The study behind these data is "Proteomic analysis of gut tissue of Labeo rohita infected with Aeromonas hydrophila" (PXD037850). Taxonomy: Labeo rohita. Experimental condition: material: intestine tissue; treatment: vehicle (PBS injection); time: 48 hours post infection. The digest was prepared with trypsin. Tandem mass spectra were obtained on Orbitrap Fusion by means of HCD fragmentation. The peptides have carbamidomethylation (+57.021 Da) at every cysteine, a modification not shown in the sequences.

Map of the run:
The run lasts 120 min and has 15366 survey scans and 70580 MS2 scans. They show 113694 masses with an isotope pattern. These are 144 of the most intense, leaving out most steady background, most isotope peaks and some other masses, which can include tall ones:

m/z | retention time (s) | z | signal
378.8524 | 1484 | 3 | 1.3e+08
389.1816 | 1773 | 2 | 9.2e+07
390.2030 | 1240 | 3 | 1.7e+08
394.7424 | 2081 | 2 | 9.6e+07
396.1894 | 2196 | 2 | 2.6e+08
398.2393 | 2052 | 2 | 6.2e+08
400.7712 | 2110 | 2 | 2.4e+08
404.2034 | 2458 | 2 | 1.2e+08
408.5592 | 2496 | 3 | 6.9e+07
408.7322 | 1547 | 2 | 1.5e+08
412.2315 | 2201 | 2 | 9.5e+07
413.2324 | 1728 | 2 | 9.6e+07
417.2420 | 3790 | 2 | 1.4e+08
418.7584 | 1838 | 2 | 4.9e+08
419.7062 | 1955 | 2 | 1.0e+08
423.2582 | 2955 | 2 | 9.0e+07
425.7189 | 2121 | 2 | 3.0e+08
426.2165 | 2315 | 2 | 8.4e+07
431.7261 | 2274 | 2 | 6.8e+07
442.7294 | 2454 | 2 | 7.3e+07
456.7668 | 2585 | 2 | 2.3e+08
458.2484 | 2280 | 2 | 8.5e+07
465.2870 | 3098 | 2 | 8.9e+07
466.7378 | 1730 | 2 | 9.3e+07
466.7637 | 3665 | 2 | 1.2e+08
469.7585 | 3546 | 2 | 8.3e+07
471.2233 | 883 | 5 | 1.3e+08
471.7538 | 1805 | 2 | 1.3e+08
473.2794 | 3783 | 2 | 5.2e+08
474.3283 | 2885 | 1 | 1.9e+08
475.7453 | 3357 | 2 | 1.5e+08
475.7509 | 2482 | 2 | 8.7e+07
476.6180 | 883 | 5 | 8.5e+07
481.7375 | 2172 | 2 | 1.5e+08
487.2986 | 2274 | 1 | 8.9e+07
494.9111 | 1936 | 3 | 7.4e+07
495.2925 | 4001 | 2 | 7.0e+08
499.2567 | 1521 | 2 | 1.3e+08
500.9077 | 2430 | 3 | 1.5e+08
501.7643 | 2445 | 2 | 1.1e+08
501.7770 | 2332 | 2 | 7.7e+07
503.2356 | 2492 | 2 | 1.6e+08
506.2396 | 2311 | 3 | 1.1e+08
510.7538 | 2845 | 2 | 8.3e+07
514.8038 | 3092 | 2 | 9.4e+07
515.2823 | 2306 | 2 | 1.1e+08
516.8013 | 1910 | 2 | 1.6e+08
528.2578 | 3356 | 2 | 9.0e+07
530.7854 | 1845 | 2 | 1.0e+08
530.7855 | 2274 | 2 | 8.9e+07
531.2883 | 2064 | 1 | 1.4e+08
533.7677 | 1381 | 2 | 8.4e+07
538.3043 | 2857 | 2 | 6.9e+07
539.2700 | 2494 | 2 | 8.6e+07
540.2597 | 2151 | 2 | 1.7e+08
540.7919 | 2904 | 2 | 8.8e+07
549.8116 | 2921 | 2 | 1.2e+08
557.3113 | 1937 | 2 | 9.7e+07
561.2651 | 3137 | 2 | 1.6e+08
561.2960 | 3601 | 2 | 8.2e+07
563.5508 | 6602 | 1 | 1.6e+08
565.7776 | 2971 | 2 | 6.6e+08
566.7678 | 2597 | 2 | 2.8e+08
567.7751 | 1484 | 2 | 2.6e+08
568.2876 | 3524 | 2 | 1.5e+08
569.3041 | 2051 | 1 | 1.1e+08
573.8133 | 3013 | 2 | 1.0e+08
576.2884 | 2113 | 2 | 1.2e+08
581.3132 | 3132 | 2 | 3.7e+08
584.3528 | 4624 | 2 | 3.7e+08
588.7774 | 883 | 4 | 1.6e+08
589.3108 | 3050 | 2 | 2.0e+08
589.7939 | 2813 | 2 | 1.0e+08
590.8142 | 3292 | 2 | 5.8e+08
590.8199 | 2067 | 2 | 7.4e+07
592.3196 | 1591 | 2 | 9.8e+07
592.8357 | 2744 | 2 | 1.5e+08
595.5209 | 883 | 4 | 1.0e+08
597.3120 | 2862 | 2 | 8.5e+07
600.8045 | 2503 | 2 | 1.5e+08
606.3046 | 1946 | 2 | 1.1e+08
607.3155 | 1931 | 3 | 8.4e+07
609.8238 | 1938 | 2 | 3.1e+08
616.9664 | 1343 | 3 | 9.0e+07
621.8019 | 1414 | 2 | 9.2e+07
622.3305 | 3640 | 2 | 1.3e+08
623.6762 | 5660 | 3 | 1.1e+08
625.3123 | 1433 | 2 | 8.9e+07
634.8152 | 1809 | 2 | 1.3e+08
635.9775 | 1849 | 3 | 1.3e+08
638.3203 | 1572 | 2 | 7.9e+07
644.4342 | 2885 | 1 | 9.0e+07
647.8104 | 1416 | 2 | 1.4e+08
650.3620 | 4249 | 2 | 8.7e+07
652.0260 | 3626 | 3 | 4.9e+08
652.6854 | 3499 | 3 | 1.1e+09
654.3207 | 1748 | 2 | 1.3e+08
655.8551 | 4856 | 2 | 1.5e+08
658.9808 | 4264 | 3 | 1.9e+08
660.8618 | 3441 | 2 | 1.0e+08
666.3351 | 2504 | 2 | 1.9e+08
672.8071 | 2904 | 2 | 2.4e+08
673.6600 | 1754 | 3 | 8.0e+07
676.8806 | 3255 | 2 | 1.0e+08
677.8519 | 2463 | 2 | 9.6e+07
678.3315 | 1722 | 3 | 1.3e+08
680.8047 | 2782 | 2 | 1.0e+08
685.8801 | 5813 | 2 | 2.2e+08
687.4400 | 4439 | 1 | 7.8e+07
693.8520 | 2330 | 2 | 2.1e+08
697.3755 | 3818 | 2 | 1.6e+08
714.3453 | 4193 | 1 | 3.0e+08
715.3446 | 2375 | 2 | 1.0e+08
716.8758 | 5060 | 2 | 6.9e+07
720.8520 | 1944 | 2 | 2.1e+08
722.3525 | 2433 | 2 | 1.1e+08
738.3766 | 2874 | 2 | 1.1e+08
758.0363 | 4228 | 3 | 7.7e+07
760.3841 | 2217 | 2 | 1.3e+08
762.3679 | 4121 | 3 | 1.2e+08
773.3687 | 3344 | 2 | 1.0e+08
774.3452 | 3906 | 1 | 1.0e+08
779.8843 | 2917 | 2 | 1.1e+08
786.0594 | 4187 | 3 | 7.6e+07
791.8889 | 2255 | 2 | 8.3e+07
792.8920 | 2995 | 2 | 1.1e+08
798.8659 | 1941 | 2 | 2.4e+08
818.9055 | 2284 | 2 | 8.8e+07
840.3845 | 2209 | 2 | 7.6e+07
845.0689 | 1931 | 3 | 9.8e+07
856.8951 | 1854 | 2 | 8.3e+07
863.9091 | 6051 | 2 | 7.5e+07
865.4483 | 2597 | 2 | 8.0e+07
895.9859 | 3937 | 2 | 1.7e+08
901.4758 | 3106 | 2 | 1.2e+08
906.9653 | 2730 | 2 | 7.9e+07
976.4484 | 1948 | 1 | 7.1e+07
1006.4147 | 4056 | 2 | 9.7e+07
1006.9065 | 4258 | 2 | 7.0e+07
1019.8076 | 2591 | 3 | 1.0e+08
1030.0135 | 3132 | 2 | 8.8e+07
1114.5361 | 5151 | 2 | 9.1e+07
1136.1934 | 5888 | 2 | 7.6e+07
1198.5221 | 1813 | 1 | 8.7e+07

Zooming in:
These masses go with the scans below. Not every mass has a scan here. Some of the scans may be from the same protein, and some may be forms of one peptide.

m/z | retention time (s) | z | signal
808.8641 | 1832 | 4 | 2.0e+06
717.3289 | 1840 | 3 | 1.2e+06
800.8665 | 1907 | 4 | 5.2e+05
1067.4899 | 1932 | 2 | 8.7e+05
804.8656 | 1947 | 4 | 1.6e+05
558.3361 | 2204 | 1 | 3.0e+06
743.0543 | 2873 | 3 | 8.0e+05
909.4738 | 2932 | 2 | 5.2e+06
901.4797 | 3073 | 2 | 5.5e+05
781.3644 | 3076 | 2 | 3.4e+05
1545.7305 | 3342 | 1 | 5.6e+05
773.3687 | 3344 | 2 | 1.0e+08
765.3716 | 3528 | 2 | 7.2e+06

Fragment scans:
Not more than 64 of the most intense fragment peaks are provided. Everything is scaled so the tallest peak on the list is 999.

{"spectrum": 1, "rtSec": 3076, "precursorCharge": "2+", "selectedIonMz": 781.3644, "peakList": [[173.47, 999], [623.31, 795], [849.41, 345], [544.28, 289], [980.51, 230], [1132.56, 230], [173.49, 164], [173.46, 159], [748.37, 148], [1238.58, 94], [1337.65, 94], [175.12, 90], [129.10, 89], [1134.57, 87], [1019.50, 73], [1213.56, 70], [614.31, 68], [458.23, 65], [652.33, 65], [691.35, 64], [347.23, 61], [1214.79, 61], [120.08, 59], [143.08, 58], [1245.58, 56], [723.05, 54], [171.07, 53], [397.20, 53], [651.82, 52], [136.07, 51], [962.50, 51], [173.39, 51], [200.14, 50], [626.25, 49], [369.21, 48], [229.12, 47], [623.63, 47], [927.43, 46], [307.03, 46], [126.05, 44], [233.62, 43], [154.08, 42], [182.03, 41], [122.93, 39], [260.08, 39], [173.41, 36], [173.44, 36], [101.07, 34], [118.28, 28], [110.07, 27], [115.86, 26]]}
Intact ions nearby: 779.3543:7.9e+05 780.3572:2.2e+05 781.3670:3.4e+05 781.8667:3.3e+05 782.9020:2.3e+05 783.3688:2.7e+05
Call: GDSGP[Oxidation]P[Oxidation]GLTGFP[Oxidation]GAAGR (confidence 0.75)
Assigned peaks: 175.12 (y1), 544.28 (y6), 691.35 (y7), 748.37 (y8), 849.41 (y9), 962.50 (y10), 1132.56 (y12), 623.31 (y13²⁺), 651.82 (y14²⁺), 260.08 (b3), 614.31 (y13-H2O²⁺), 397.20 (internal P[Oxidation]P[Oxidation]GL), 120.08 (immonium F), 652.33 (y14²⁺ M+1)

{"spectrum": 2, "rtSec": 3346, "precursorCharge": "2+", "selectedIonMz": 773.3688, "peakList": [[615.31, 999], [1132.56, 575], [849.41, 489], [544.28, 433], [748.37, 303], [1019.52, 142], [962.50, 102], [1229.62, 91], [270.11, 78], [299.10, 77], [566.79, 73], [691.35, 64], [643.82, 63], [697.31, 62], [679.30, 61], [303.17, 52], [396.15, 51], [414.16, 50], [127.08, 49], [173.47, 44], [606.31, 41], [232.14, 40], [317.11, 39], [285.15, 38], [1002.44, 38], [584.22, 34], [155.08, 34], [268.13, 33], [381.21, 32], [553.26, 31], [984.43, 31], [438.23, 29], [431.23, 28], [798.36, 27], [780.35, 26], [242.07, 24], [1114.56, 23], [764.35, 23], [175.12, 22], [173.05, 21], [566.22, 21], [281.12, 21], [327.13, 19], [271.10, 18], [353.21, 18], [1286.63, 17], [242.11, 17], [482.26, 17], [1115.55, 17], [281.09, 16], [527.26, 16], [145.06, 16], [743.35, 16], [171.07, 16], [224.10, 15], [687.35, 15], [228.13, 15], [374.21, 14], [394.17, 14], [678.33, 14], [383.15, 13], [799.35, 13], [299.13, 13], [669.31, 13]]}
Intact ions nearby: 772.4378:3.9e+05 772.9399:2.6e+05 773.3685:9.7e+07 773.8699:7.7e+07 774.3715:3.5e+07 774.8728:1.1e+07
Call: GDSGPP[Oxidation]GLTGFP[Oxidation]GAAGR (confidence 0.90)
Assigned peaks: 175.12 (y1), 232.14 (y2), 303.17 (y3), 374.21 (y4), 431.23 (y5), 544.28 (y6), 691.35 (y7), 748.37 (y8), 849.41 (y9), 962.50 (y10), 1019.52 (y11), 1132.56 (y12), 566.79 (y12²⁺), 1229.62 (y13), 615.31 (y13²⁺), 1286.63 (y14), 643.82 (y14²⁺), 173.05 (b2), 317.11 (b4), 414.16 (b5), 584.22 (b7), 697.31 (b8), 798.36 (b9), 1002.44 (b11), 1114.56 (y12-H2O), 1115.55 (y12-NH3), 606.31 (y13-H2O²⁺), 678.33 (y15-H2O²⁺), 242.07 (b3-H2O), 299.10 (b4-H2O), 396.15 (b5-H2O), 566.22 (b7-H2O), 679.30 (b8-H2O), 780.35 (b9-H2O), 984.43 (b11-H2O), 145.06 (a2), 669.31 (a8), 764.35 (prec-H2O²⁺), 127.08 (internal GP-CO), 155.08 (internal GP), 171.07 (internal P[Oxidation]G), 224.10 (internal SGP-H2O), 242.11 (internal SGP), 268.13 (internal GPP[Oxidation]), 381.21 (internal PP[Oxidation]GL), 482.26 (internal PP[Oxidation]GLT)

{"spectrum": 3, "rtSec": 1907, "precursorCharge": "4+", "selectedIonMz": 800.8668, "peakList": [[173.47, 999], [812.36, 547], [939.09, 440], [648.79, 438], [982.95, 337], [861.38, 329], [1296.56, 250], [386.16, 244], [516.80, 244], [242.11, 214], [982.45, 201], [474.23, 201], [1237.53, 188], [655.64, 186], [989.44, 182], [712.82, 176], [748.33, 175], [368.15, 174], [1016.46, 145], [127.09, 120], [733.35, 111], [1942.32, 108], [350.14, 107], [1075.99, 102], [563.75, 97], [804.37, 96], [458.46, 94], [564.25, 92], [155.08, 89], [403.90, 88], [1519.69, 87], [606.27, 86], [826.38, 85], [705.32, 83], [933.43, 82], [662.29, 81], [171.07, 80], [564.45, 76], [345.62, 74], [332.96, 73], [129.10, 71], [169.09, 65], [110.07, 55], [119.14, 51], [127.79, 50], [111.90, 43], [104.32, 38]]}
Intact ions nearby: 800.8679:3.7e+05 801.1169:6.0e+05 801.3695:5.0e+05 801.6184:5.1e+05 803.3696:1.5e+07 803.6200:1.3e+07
Call: GPSGSPGPDGNKGEP[Oxidation]GAVGAAGAP[Oxidation]GHQGAAGMP[Oxidation]GER (confidence 0.35)
Assigned peaks: 474.23 (y4), 662.29 (y6), 861.38 (y9), 989.44 (y10), 563.75 (y11²⁺), 1296.56 (y13), 648.79 (y13²⁺), 712.82 (y15²⁺), 748.33 (y16²⁺), 812.36 (y18²⁺), 982.45 (y22²⁺), 939.09 (y31³⁺), 155.08 (b2), 242.11 (b3), 386.16 (b5), 1237.53 (b14), 368.15 (b5-H2O), 127.09 (a2), 171.07 (internal P[Oxidation]G), 564.25 (internal P[Oxidation]GHQGA), 110.07 (immonium H), 982.95 (y22²⁺ M+1)

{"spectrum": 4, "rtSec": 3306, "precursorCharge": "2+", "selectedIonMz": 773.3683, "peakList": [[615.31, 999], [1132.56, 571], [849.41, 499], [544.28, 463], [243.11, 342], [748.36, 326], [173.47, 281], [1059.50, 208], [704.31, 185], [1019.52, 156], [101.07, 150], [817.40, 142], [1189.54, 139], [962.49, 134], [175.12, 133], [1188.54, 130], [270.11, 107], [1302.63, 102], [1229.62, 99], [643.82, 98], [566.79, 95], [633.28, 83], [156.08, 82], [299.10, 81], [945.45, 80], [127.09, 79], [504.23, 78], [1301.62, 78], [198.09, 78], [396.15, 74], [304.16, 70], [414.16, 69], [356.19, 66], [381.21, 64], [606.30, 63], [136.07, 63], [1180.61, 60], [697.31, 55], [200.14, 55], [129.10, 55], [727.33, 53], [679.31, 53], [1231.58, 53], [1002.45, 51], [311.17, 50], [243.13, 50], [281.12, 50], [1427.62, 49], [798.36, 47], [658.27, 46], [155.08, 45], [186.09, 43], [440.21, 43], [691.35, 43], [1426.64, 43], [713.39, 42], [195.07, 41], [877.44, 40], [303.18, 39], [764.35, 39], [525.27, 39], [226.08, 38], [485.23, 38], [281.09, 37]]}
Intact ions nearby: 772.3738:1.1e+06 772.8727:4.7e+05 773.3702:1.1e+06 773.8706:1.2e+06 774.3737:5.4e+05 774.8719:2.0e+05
Same precursor as scan 2. The peaks in common include scan 2's y9, y10, y11, y12, y12²⁺, y13, y13²⁺ and y14²⁺.
Call: GDSGPP[Oxidation]GLTGFP[Oxidation]GAAGR (confidence 0.75)
Assigned peaks: 175.12 (y1), 303.18 (y3), 544.28 (y6), 691.35 (y7), 748.36 (y8), 849.41 (y9), 962.49 (y10), 1019.52 (y11), 1132.56 (y12), 566.79 (y12²⁺), 1229.62 (y13), 615.31 (y13²⁺), 643.82 (y14²⁺), 414.16 (b5), 697.31 (b8), 798.36 (b9), 1002.45 (b11), 606.30 (y13-H2O²⁺), 299.10 (b4-H2O), 396.15 (b5-H2O), 679.31 (b8-H2O), 764.35 (prec-H2O²⁺), 127.09 (internal GP-CO), 155.08 (internal GP), 381.21 (internal PP[Oxidation]GL)

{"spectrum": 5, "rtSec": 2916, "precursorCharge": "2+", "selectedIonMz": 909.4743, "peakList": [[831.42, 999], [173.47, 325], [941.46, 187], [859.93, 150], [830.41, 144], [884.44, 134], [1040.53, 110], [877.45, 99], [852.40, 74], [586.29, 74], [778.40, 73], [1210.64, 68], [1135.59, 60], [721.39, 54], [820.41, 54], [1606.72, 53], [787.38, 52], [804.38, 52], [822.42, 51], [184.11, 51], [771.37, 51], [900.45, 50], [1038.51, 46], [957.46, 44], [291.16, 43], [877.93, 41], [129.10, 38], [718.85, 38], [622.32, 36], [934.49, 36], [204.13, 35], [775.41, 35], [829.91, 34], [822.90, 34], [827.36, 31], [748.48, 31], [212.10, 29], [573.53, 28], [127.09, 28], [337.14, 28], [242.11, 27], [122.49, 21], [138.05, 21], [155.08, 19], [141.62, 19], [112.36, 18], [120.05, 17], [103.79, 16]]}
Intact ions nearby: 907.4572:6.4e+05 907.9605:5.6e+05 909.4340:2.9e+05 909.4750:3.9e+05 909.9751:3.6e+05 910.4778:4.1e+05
Call: VGP[Oxidation]P[Oxidation]GPAGIVGPP[Oxidation]GPTGASGK (confidence 0.15); else VGPP[Oxidation]GP[Oxidation]AGIVGPP[Oxidation]GPTGASGK (confidence 0.15)
Assigned peaks, taking the likeliest candidate: 204.13 (y2), 291.16 (y3), 787.38 (y9), 884.44 (y10), 941.46 (y11), 1040.53 (y12), 1210.64 (y14), 831.42 (y19²⁺), 859.93 (y20²⁺), 778.40 (b9), 934.49 (b11), 1135.59 (y13-H2O), 822.42 (y19-H2O²⁺), 822.90 (y19-NH3²⁺), 129.10 (a2), 900.45 (prec-H2O²⁺)

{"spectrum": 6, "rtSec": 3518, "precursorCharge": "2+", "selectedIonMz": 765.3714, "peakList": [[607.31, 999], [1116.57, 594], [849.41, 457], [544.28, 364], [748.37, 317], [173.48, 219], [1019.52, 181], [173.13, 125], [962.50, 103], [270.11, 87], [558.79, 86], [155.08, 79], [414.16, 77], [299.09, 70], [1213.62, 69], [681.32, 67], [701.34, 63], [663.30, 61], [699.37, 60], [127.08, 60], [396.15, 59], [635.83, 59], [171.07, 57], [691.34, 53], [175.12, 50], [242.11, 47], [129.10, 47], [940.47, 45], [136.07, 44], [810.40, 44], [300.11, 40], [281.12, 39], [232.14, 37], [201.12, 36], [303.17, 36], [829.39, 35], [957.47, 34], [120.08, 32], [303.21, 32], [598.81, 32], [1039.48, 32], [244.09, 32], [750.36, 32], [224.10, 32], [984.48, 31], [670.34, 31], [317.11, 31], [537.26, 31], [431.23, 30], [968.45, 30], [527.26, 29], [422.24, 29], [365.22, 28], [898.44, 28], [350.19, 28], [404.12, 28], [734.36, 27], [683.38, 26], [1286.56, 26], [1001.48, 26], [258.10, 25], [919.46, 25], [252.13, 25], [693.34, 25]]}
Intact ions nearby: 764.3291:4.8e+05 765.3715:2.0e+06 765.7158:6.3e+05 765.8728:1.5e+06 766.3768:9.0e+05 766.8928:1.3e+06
Compared with scan 2, this peptide measures about 15.99 Da lighter. Recurring here: scan 2's y3, y5, y6, y7, y8, y9, y10 and y11. Shifted by that mass, divided by the ion's charge: that scan's b8 to 681.32, y12 to 1116.57, y12²⁺ to 558.79, y13 to 1213.62, y13²⁺ to 607.31.
Call: GDSGPPGLTGFP[Oxidation]GAAGR (confidence 0.90)
Assigned peaks: 175.12 (y1), 232.14 (y2), 303.17 (y3), 431.23 (y5), 544.28 (y6), 691.34 (y7), 748.37 (y8), 849.41 (y9), 962.50 (y10), 1019.52 (y11), 1116.57 (y12), 558.79 (y12²⁺), 1213.62 (y13), 607.31 (y13²⁺), 635.83 (y14²⁺), 317.11 (b4), 414.16 (b5), 681.32 (b8), 527.26 (y6-NH3), 670.34 (y15-H2O²⁺), 299.09 (b4-H2O), 396.15 (b5-H2O), 663.30 (b8-H2O), 968.45 (b11-H2O), 127.08 (internal GP-CO), 155.08 (internal GP), 171.07 (internal P[Oxidation]G), 224.10 (internal SGP-H2O), 242.11 (internal SGP), 252.13 (internal GPP), 365.22 (internal PPGL), 120.08 (immonium F)

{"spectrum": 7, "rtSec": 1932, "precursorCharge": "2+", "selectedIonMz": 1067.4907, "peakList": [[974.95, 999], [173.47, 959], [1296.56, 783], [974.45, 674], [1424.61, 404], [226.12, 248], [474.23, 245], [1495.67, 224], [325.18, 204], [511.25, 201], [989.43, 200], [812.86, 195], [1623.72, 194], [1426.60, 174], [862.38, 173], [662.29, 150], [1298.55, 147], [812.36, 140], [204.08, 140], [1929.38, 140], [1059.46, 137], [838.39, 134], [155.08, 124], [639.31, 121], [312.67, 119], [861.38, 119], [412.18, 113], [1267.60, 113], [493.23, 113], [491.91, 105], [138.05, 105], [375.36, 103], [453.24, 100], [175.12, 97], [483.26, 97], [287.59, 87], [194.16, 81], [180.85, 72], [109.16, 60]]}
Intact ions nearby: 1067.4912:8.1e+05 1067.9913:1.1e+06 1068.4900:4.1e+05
Call: GEPGAVGAAGAP[Oxidation]GHQGAAGMP[Oxidation]GER (confidence 0.40)
Assigned peaks: 175.12 (y1), 474.23 (y4), 662.29 (y6), 861.38 (y9), 989.43 (y10), 1296.56 (y13), 1424.61 (y15), 1495.67 (y16), 1623.72 (y18), 812.36 (y18²⁺), 974.45 (y22²⁺), 412.18 (b5), 511.25 (b6), 639.31 (b8), 838.39 (b11), 493.23 (b6-H2O), 155.08 (internal PG), 226.12 (internal PGA), 325.18 (internal PGAV), 453.24 (internal PGAVGA), 812.86 (y18²⁺ M+1), 974.95 (y22²⁺ M+1)

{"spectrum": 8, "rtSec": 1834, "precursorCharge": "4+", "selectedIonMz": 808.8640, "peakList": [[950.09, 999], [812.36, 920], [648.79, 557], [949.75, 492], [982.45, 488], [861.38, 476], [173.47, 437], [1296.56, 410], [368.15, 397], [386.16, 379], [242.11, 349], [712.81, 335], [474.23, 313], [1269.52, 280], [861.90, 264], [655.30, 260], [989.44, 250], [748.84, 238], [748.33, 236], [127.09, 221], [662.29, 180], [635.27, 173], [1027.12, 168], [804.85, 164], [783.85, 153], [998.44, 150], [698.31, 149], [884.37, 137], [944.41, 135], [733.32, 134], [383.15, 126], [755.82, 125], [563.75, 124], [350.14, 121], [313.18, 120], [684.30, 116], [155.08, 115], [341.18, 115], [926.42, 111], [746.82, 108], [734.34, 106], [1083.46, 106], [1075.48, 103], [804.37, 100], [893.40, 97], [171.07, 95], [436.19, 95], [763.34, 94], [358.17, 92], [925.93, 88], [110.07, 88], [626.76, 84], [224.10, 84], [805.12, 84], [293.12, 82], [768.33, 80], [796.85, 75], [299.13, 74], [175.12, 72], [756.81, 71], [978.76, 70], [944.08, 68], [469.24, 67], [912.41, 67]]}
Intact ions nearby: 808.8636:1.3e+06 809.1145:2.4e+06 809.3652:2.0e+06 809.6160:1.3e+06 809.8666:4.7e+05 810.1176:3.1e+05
Call: GPSGSP[Oxidation]GP[Oxidation]DGNKGEP[Oxidation]GAVGAAGAP[Oxidation]GHQGAAGMP[Oxidation]GER (confidence 0.65)
Assigned peaks: 175.12 (y1), 474.23 (y4), 662.29 (y6), 733.32 (y7), 861.38 (y9), 989.44 (y10), 563.75 (y11²⁺), 1296.56 (y13), 648.79 (y13²⁺), 684.30 (y14²⁺), 712.81 (y15²⁺), 748.33 (y16²⁺), 783.85 (y17²⁺), 812.36 (y18²⁺), 861.90 (y19²⁺), 982.45 (y22²⁺), 655.30 (y22³⁺), 1075.48 (y24²⁺), 949.75 (y31³⁺), 978.76 (y32³⁺), 155.08 (b2), 242.11 (b3), 299.13 (b4), 386.16 (b5), 1083.46 (b12), 1269.52 (b14), 755.82 (b17²⁺), 224.10 (b3-H2O), 368.15 (b5-H2O), 746.82 (b17-H2O²⁺), 127.09 (a2), 358.17 (a5), 171.07 (internal P[Oxidation]G), 341.18 (internal P[Oxidation]GAV), 436.19 (internal P[Oxidation]GHQ), 110.07 (immonium H), 748.84 (y16²⁺ M+1), 950.09 (y31³⁺ M+1)

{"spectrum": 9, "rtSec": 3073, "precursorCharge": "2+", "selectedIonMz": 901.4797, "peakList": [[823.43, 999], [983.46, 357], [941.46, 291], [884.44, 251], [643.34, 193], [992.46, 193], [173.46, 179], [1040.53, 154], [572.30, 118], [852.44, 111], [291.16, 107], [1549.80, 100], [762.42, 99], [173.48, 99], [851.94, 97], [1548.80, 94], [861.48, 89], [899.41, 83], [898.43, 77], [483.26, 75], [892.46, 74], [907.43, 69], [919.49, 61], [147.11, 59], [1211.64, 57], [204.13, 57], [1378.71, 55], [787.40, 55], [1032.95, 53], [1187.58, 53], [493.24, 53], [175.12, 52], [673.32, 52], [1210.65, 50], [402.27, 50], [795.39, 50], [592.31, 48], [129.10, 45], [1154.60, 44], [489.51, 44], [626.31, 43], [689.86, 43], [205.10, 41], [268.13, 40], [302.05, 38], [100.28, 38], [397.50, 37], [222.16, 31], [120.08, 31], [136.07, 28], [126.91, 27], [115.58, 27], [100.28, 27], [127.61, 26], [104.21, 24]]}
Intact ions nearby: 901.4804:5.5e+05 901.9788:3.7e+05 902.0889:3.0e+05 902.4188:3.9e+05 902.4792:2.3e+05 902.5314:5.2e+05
Call: VGPP[Oxidation]GPAGIVGPP[Oxidation]GPTGASGK (confidence 0.65)
Assigned peaks: 147.11 (y1), 204.13 (y2), 291.16 (y3), 787.40 (y9), 884.44 (y10), 941.46 (y11), 1040.53 (y12), 1210.65 (y14), 1378.71 (y16), 689.86 (y16²⁺), 1548.80 (y18), 823.43 (y19²⁺), 851.94 (y20²⁺), 592.31 (b7), 762.42 (b9), 861.48 (b10), 129.10 (a2), 892.46 (prec-H2O²⁺), 268.13 (internal GPP[Oxidation]), 493.24 (internal PP[Oxidation]GPAG), 852.44 (y20²⁺ M+1), 1549.80 (y18 M+1)

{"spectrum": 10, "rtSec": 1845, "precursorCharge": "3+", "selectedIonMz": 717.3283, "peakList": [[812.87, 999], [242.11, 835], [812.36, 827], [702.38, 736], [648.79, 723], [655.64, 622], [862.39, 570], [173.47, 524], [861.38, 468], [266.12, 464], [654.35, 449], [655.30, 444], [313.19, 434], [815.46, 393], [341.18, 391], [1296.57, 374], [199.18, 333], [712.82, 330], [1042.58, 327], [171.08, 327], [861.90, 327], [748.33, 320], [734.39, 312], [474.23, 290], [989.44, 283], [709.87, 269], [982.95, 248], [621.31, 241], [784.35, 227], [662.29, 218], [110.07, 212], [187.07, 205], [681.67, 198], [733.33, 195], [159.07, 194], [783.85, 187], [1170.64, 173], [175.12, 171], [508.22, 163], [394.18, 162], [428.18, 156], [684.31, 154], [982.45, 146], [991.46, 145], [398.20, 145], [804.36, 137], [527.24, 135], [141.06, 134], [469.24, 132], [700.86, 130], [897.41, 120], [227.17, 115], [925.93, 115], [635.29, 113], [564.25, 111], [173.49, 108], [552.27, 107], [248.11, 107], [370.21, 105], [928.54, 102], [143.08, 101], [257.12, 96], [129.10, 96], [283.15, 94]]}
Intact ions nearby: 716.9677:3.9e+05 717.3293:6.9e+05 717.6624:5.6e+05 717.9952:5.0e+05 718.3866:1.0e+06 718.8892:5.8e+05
Call: GEP[Oxidation]GAVGAAGAP[Oxidation]GHQGAAGMP[Oxidation]GER (confidence 0.75)
Assigned peaks: 175.12 (y1), 474.23 (y4), 662.29 (y6), 733.33 (y7), 804.36 (y8), 861.38 (y9), 989.44 (y10), 1296.57 (y13), 648.79 (y13²⁺), 684.31 (y14²⁺), 712.82 (y15²⁺), 748.33 (y16²⁺), 783.85 (y17²⁺), 812.36 (y18²⁺), 861.90 (y19²⁺), 925.93 (y21²⁺), 982.45 (y22²⁺), 187.07 (b2), 428.18 (b5), 527.24 (b6), 655.30 (b8), 159.07 (a2), 242.11 (internal P[Oxidation]GA), 257.12 (internal QGA), 341.18 (internal P[Oxidation]GAV), 394.18 (internal HQGA), 398.20 (internal P[Oxidation]GAVG), 469.24 (internal P[Oxidation]GAVGA), 564.25 (internal P[Oxidation]GHQGA), 110.07 (immonium H), 784.35 (y17²⁺ M+1), 812.87 (y18²⁺ M+1), 862.39 (y19²⁺ M+1), 982.95 (y22²⁺ M+1)

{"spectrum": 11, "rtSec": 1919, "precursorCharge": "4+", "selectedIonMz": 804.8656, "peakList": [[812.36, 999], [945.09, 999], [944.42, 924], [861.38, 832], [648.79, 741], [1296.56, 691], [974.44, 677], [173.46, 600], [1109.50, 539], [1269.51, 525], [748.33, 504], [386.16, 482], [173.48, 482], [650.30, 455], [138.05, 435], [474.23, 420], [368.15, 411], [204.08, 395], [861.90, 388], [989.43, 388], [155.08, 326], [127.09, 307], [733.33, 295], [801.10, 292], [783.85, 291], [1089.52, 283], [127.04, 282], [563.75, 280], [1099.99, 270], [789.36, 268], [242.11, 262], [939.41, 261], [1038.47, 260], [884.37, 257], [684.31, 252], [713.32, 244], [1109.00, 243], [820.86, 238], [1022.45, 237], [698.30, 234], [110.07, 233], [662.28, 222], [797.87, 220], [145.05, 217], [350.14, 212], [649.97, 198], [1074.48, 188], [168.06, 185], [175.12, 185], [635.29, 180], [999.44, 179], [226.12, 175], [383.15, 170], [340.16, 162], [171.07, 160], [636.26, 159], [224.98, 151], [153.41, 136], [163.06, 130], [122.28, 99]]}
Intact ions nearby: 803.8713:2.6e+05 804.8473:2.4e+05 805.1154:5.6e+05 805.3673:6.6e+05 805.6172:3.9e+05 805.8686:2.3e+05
Call: GPSGSP[Oxidation]GP[Oxidation]DGNKGEPGAVGAAGAP[Oxidation]GHQGAAGMP[Oxidation]GER (confidence 0.25); else GPSGSP[Oxidation]GPDGNKGEP[Oxidation]GAVGAAGAP[Oxidation]GHQGAAGMP[Oxidation]GER (confidence 0.05)
Assigned peaks, taking the likeliest candidate: 175.12 (y1), 474.23 (y4), 662.28 (y6), 733.33 (y7), 861.38 (y9), 989.43 (y10), 563.75 (y11²⁺), 1296.56 (y13), 648.79 (y13²⁺), 684.31 (y14²⁺), 748.33 (y16²⁺), 783.85 (y17²⁺), 812.36 (y18²⁺), 861.90 (y19²⁺), 974.44 (y22²⁺), 649.97 (y22³⁺), 944.42 (y31³⁺), 155.08 (b2), 242.11 (b3), 386.16 (b5), 1269.51 (b14), 368.15 (b5-H2O), 127.09 (a2), 171.07 (internal P[Oxidation]G), 226.12 (internal PGA), 110.07 (immonium H), 650.30 (y22³⁺ M+1)

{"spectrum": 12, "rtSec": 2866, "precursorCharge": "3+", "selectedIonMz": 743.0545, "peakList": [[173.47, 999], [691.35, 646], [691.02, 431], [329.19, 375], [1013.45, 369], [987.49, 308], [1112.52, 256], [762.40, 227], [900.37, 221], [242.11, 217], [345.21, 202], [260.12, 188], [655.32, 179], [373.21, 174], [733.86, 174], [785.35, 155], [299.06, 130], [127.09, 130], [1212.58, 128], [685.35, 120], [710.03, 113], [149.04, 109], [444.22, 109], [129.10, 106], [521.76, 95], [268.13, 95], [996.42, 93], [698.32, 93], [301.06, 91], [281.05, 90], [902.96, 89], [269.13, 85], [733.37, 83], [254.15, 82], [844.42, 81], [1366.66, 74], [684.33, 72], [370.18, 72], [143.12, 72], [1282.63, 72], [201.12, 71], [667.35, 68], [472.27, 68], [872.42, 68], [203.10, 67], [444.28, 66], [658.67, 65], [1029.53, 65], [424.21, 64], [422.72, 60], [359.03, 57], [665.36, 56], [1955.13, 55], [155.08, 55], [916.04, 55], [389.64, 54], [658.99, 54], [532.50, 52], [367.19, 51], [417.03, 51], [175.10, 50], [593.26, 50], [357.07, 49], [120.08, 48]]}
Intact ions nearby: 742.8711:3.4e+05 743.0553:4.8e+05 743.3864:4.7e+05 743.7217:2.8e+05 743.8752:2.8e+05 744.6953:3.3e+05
Call: VGPP[Oxidation]GPAGIVGPP[Oxidation]GPTGASGKDGPR (confidence 0.40)
Assigned peaks: 329.19 (y3), 444.22 (y4), 844.42 (y9), 422.72 (y9²⁺), 521.76 (y11²⁺), 1212.58 (y13), 655.32 (y14²⁺), 1366.66 (y15), 733.37 (y16²⁺), 987.49 (y22²⁺), 658.67 (y22³⁺), 691.02 (y23³⁺), 710.03 (y24³⁺), 254.15 (b3), 367.19 (b4), 424.21 (b5), 762.40 (b9), 129.10 (a2), 268.13 (internal GPP[Oxidation]), 691.35 (y23³⁺ M+1)

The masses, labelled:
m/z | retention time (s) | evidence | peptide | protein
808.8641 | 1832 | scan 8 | GPSGSP[Oxidation]GP[Oxidation]DGNKGEP[Oxidation]GAVGAAGAP[Oxidation]GHQGAAGMP[Oxidation]GER (uncertain) | Collagen alpha-2(I) chain (A0ABQ8LQA5), if the peptide is right
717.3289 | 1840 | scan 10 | GEP[Oxidation]GAVGAAGAP[Oxidation]GHQGAAGMP[Oxidation]GER (uncertain) | Collagen alpha-2(I) chain (A0ABQ8LQA5), if the peptide is right
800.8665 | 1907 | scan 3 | GPSGSPGPDGNKGEP[Oxidation]GAVGAAGAP[Oxidation]GHQGAAGMP[Oxidation]GER (only a guess) | Collagen alpha-2(I) chain (A0ABQ8LQA5), if the peptide is right
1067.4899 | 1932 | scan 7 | GEPGAVGAAGAP[Oxidation]GHQGAAGMP[Oxidation]GER (only a guess) | Collagen alpha-2(I) chain (A0ABQ8LQA5), if the peptide is right
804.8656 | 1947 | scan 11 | GPSGSP[Oxidation]GP[Oxidation]DGNKGEPGAVGAAGAP[Oxidation]GHQGAAGMP[Oxidation]GER (only a guess) | Collagen alpha-2(I) chain (A0ABQ8LQA5), if the peptide is right
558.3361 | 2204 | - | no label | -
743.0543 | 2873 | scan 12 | VGPP[Oxidation]GPAGIVGPP[Oxidation]GPTGASGKDGPR (only a guess) | Collagen alpha-2(I) chain (A0ABQ8LQA5), if the peptide is right
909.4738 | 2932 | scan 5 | VGP[Oxidation]P[Oxidation]GPAGIVGPP[Oxidation]GPTGASGK (only a guess) | Collagen alpha-2(I) chain (A0ABQ8LQA5), if the peptide is right
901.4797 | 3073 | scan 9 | VGPP[Oxidation]GPAGIVGPP[Oxidation]GPTGASGK (uncertain) | Collagen alpha-2(I) chain (A0ABQ8LQA5), if the peptide is right
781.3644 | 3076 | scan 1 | GDSGP[Oxidation]P[Oxidation]GLTGFP[Oxidation]GAAGR (uncertain) | Collagen alpha-2(I) chain (A0ABQ8LQA5), if the peptide is right
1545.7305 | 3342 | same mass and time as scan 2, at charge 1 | GDSGPP[Oxidation]GLTGFP[Oxidation]GAAGR | Collagen alpha-2(I) chain (A0ABQ8LQA5)
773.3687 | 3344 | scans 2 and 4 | GDSGPP[Oxidation]GLTGFP[Oxidation]GAAGR | Collagen alpha-2(I) chain (A0ABQ8LQA5)
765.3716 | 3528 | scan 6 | GDSGPPGLTGFP[Oxidation]GAAGR | Collagen alpha-2(I) chain (A0ABQ8LQA5)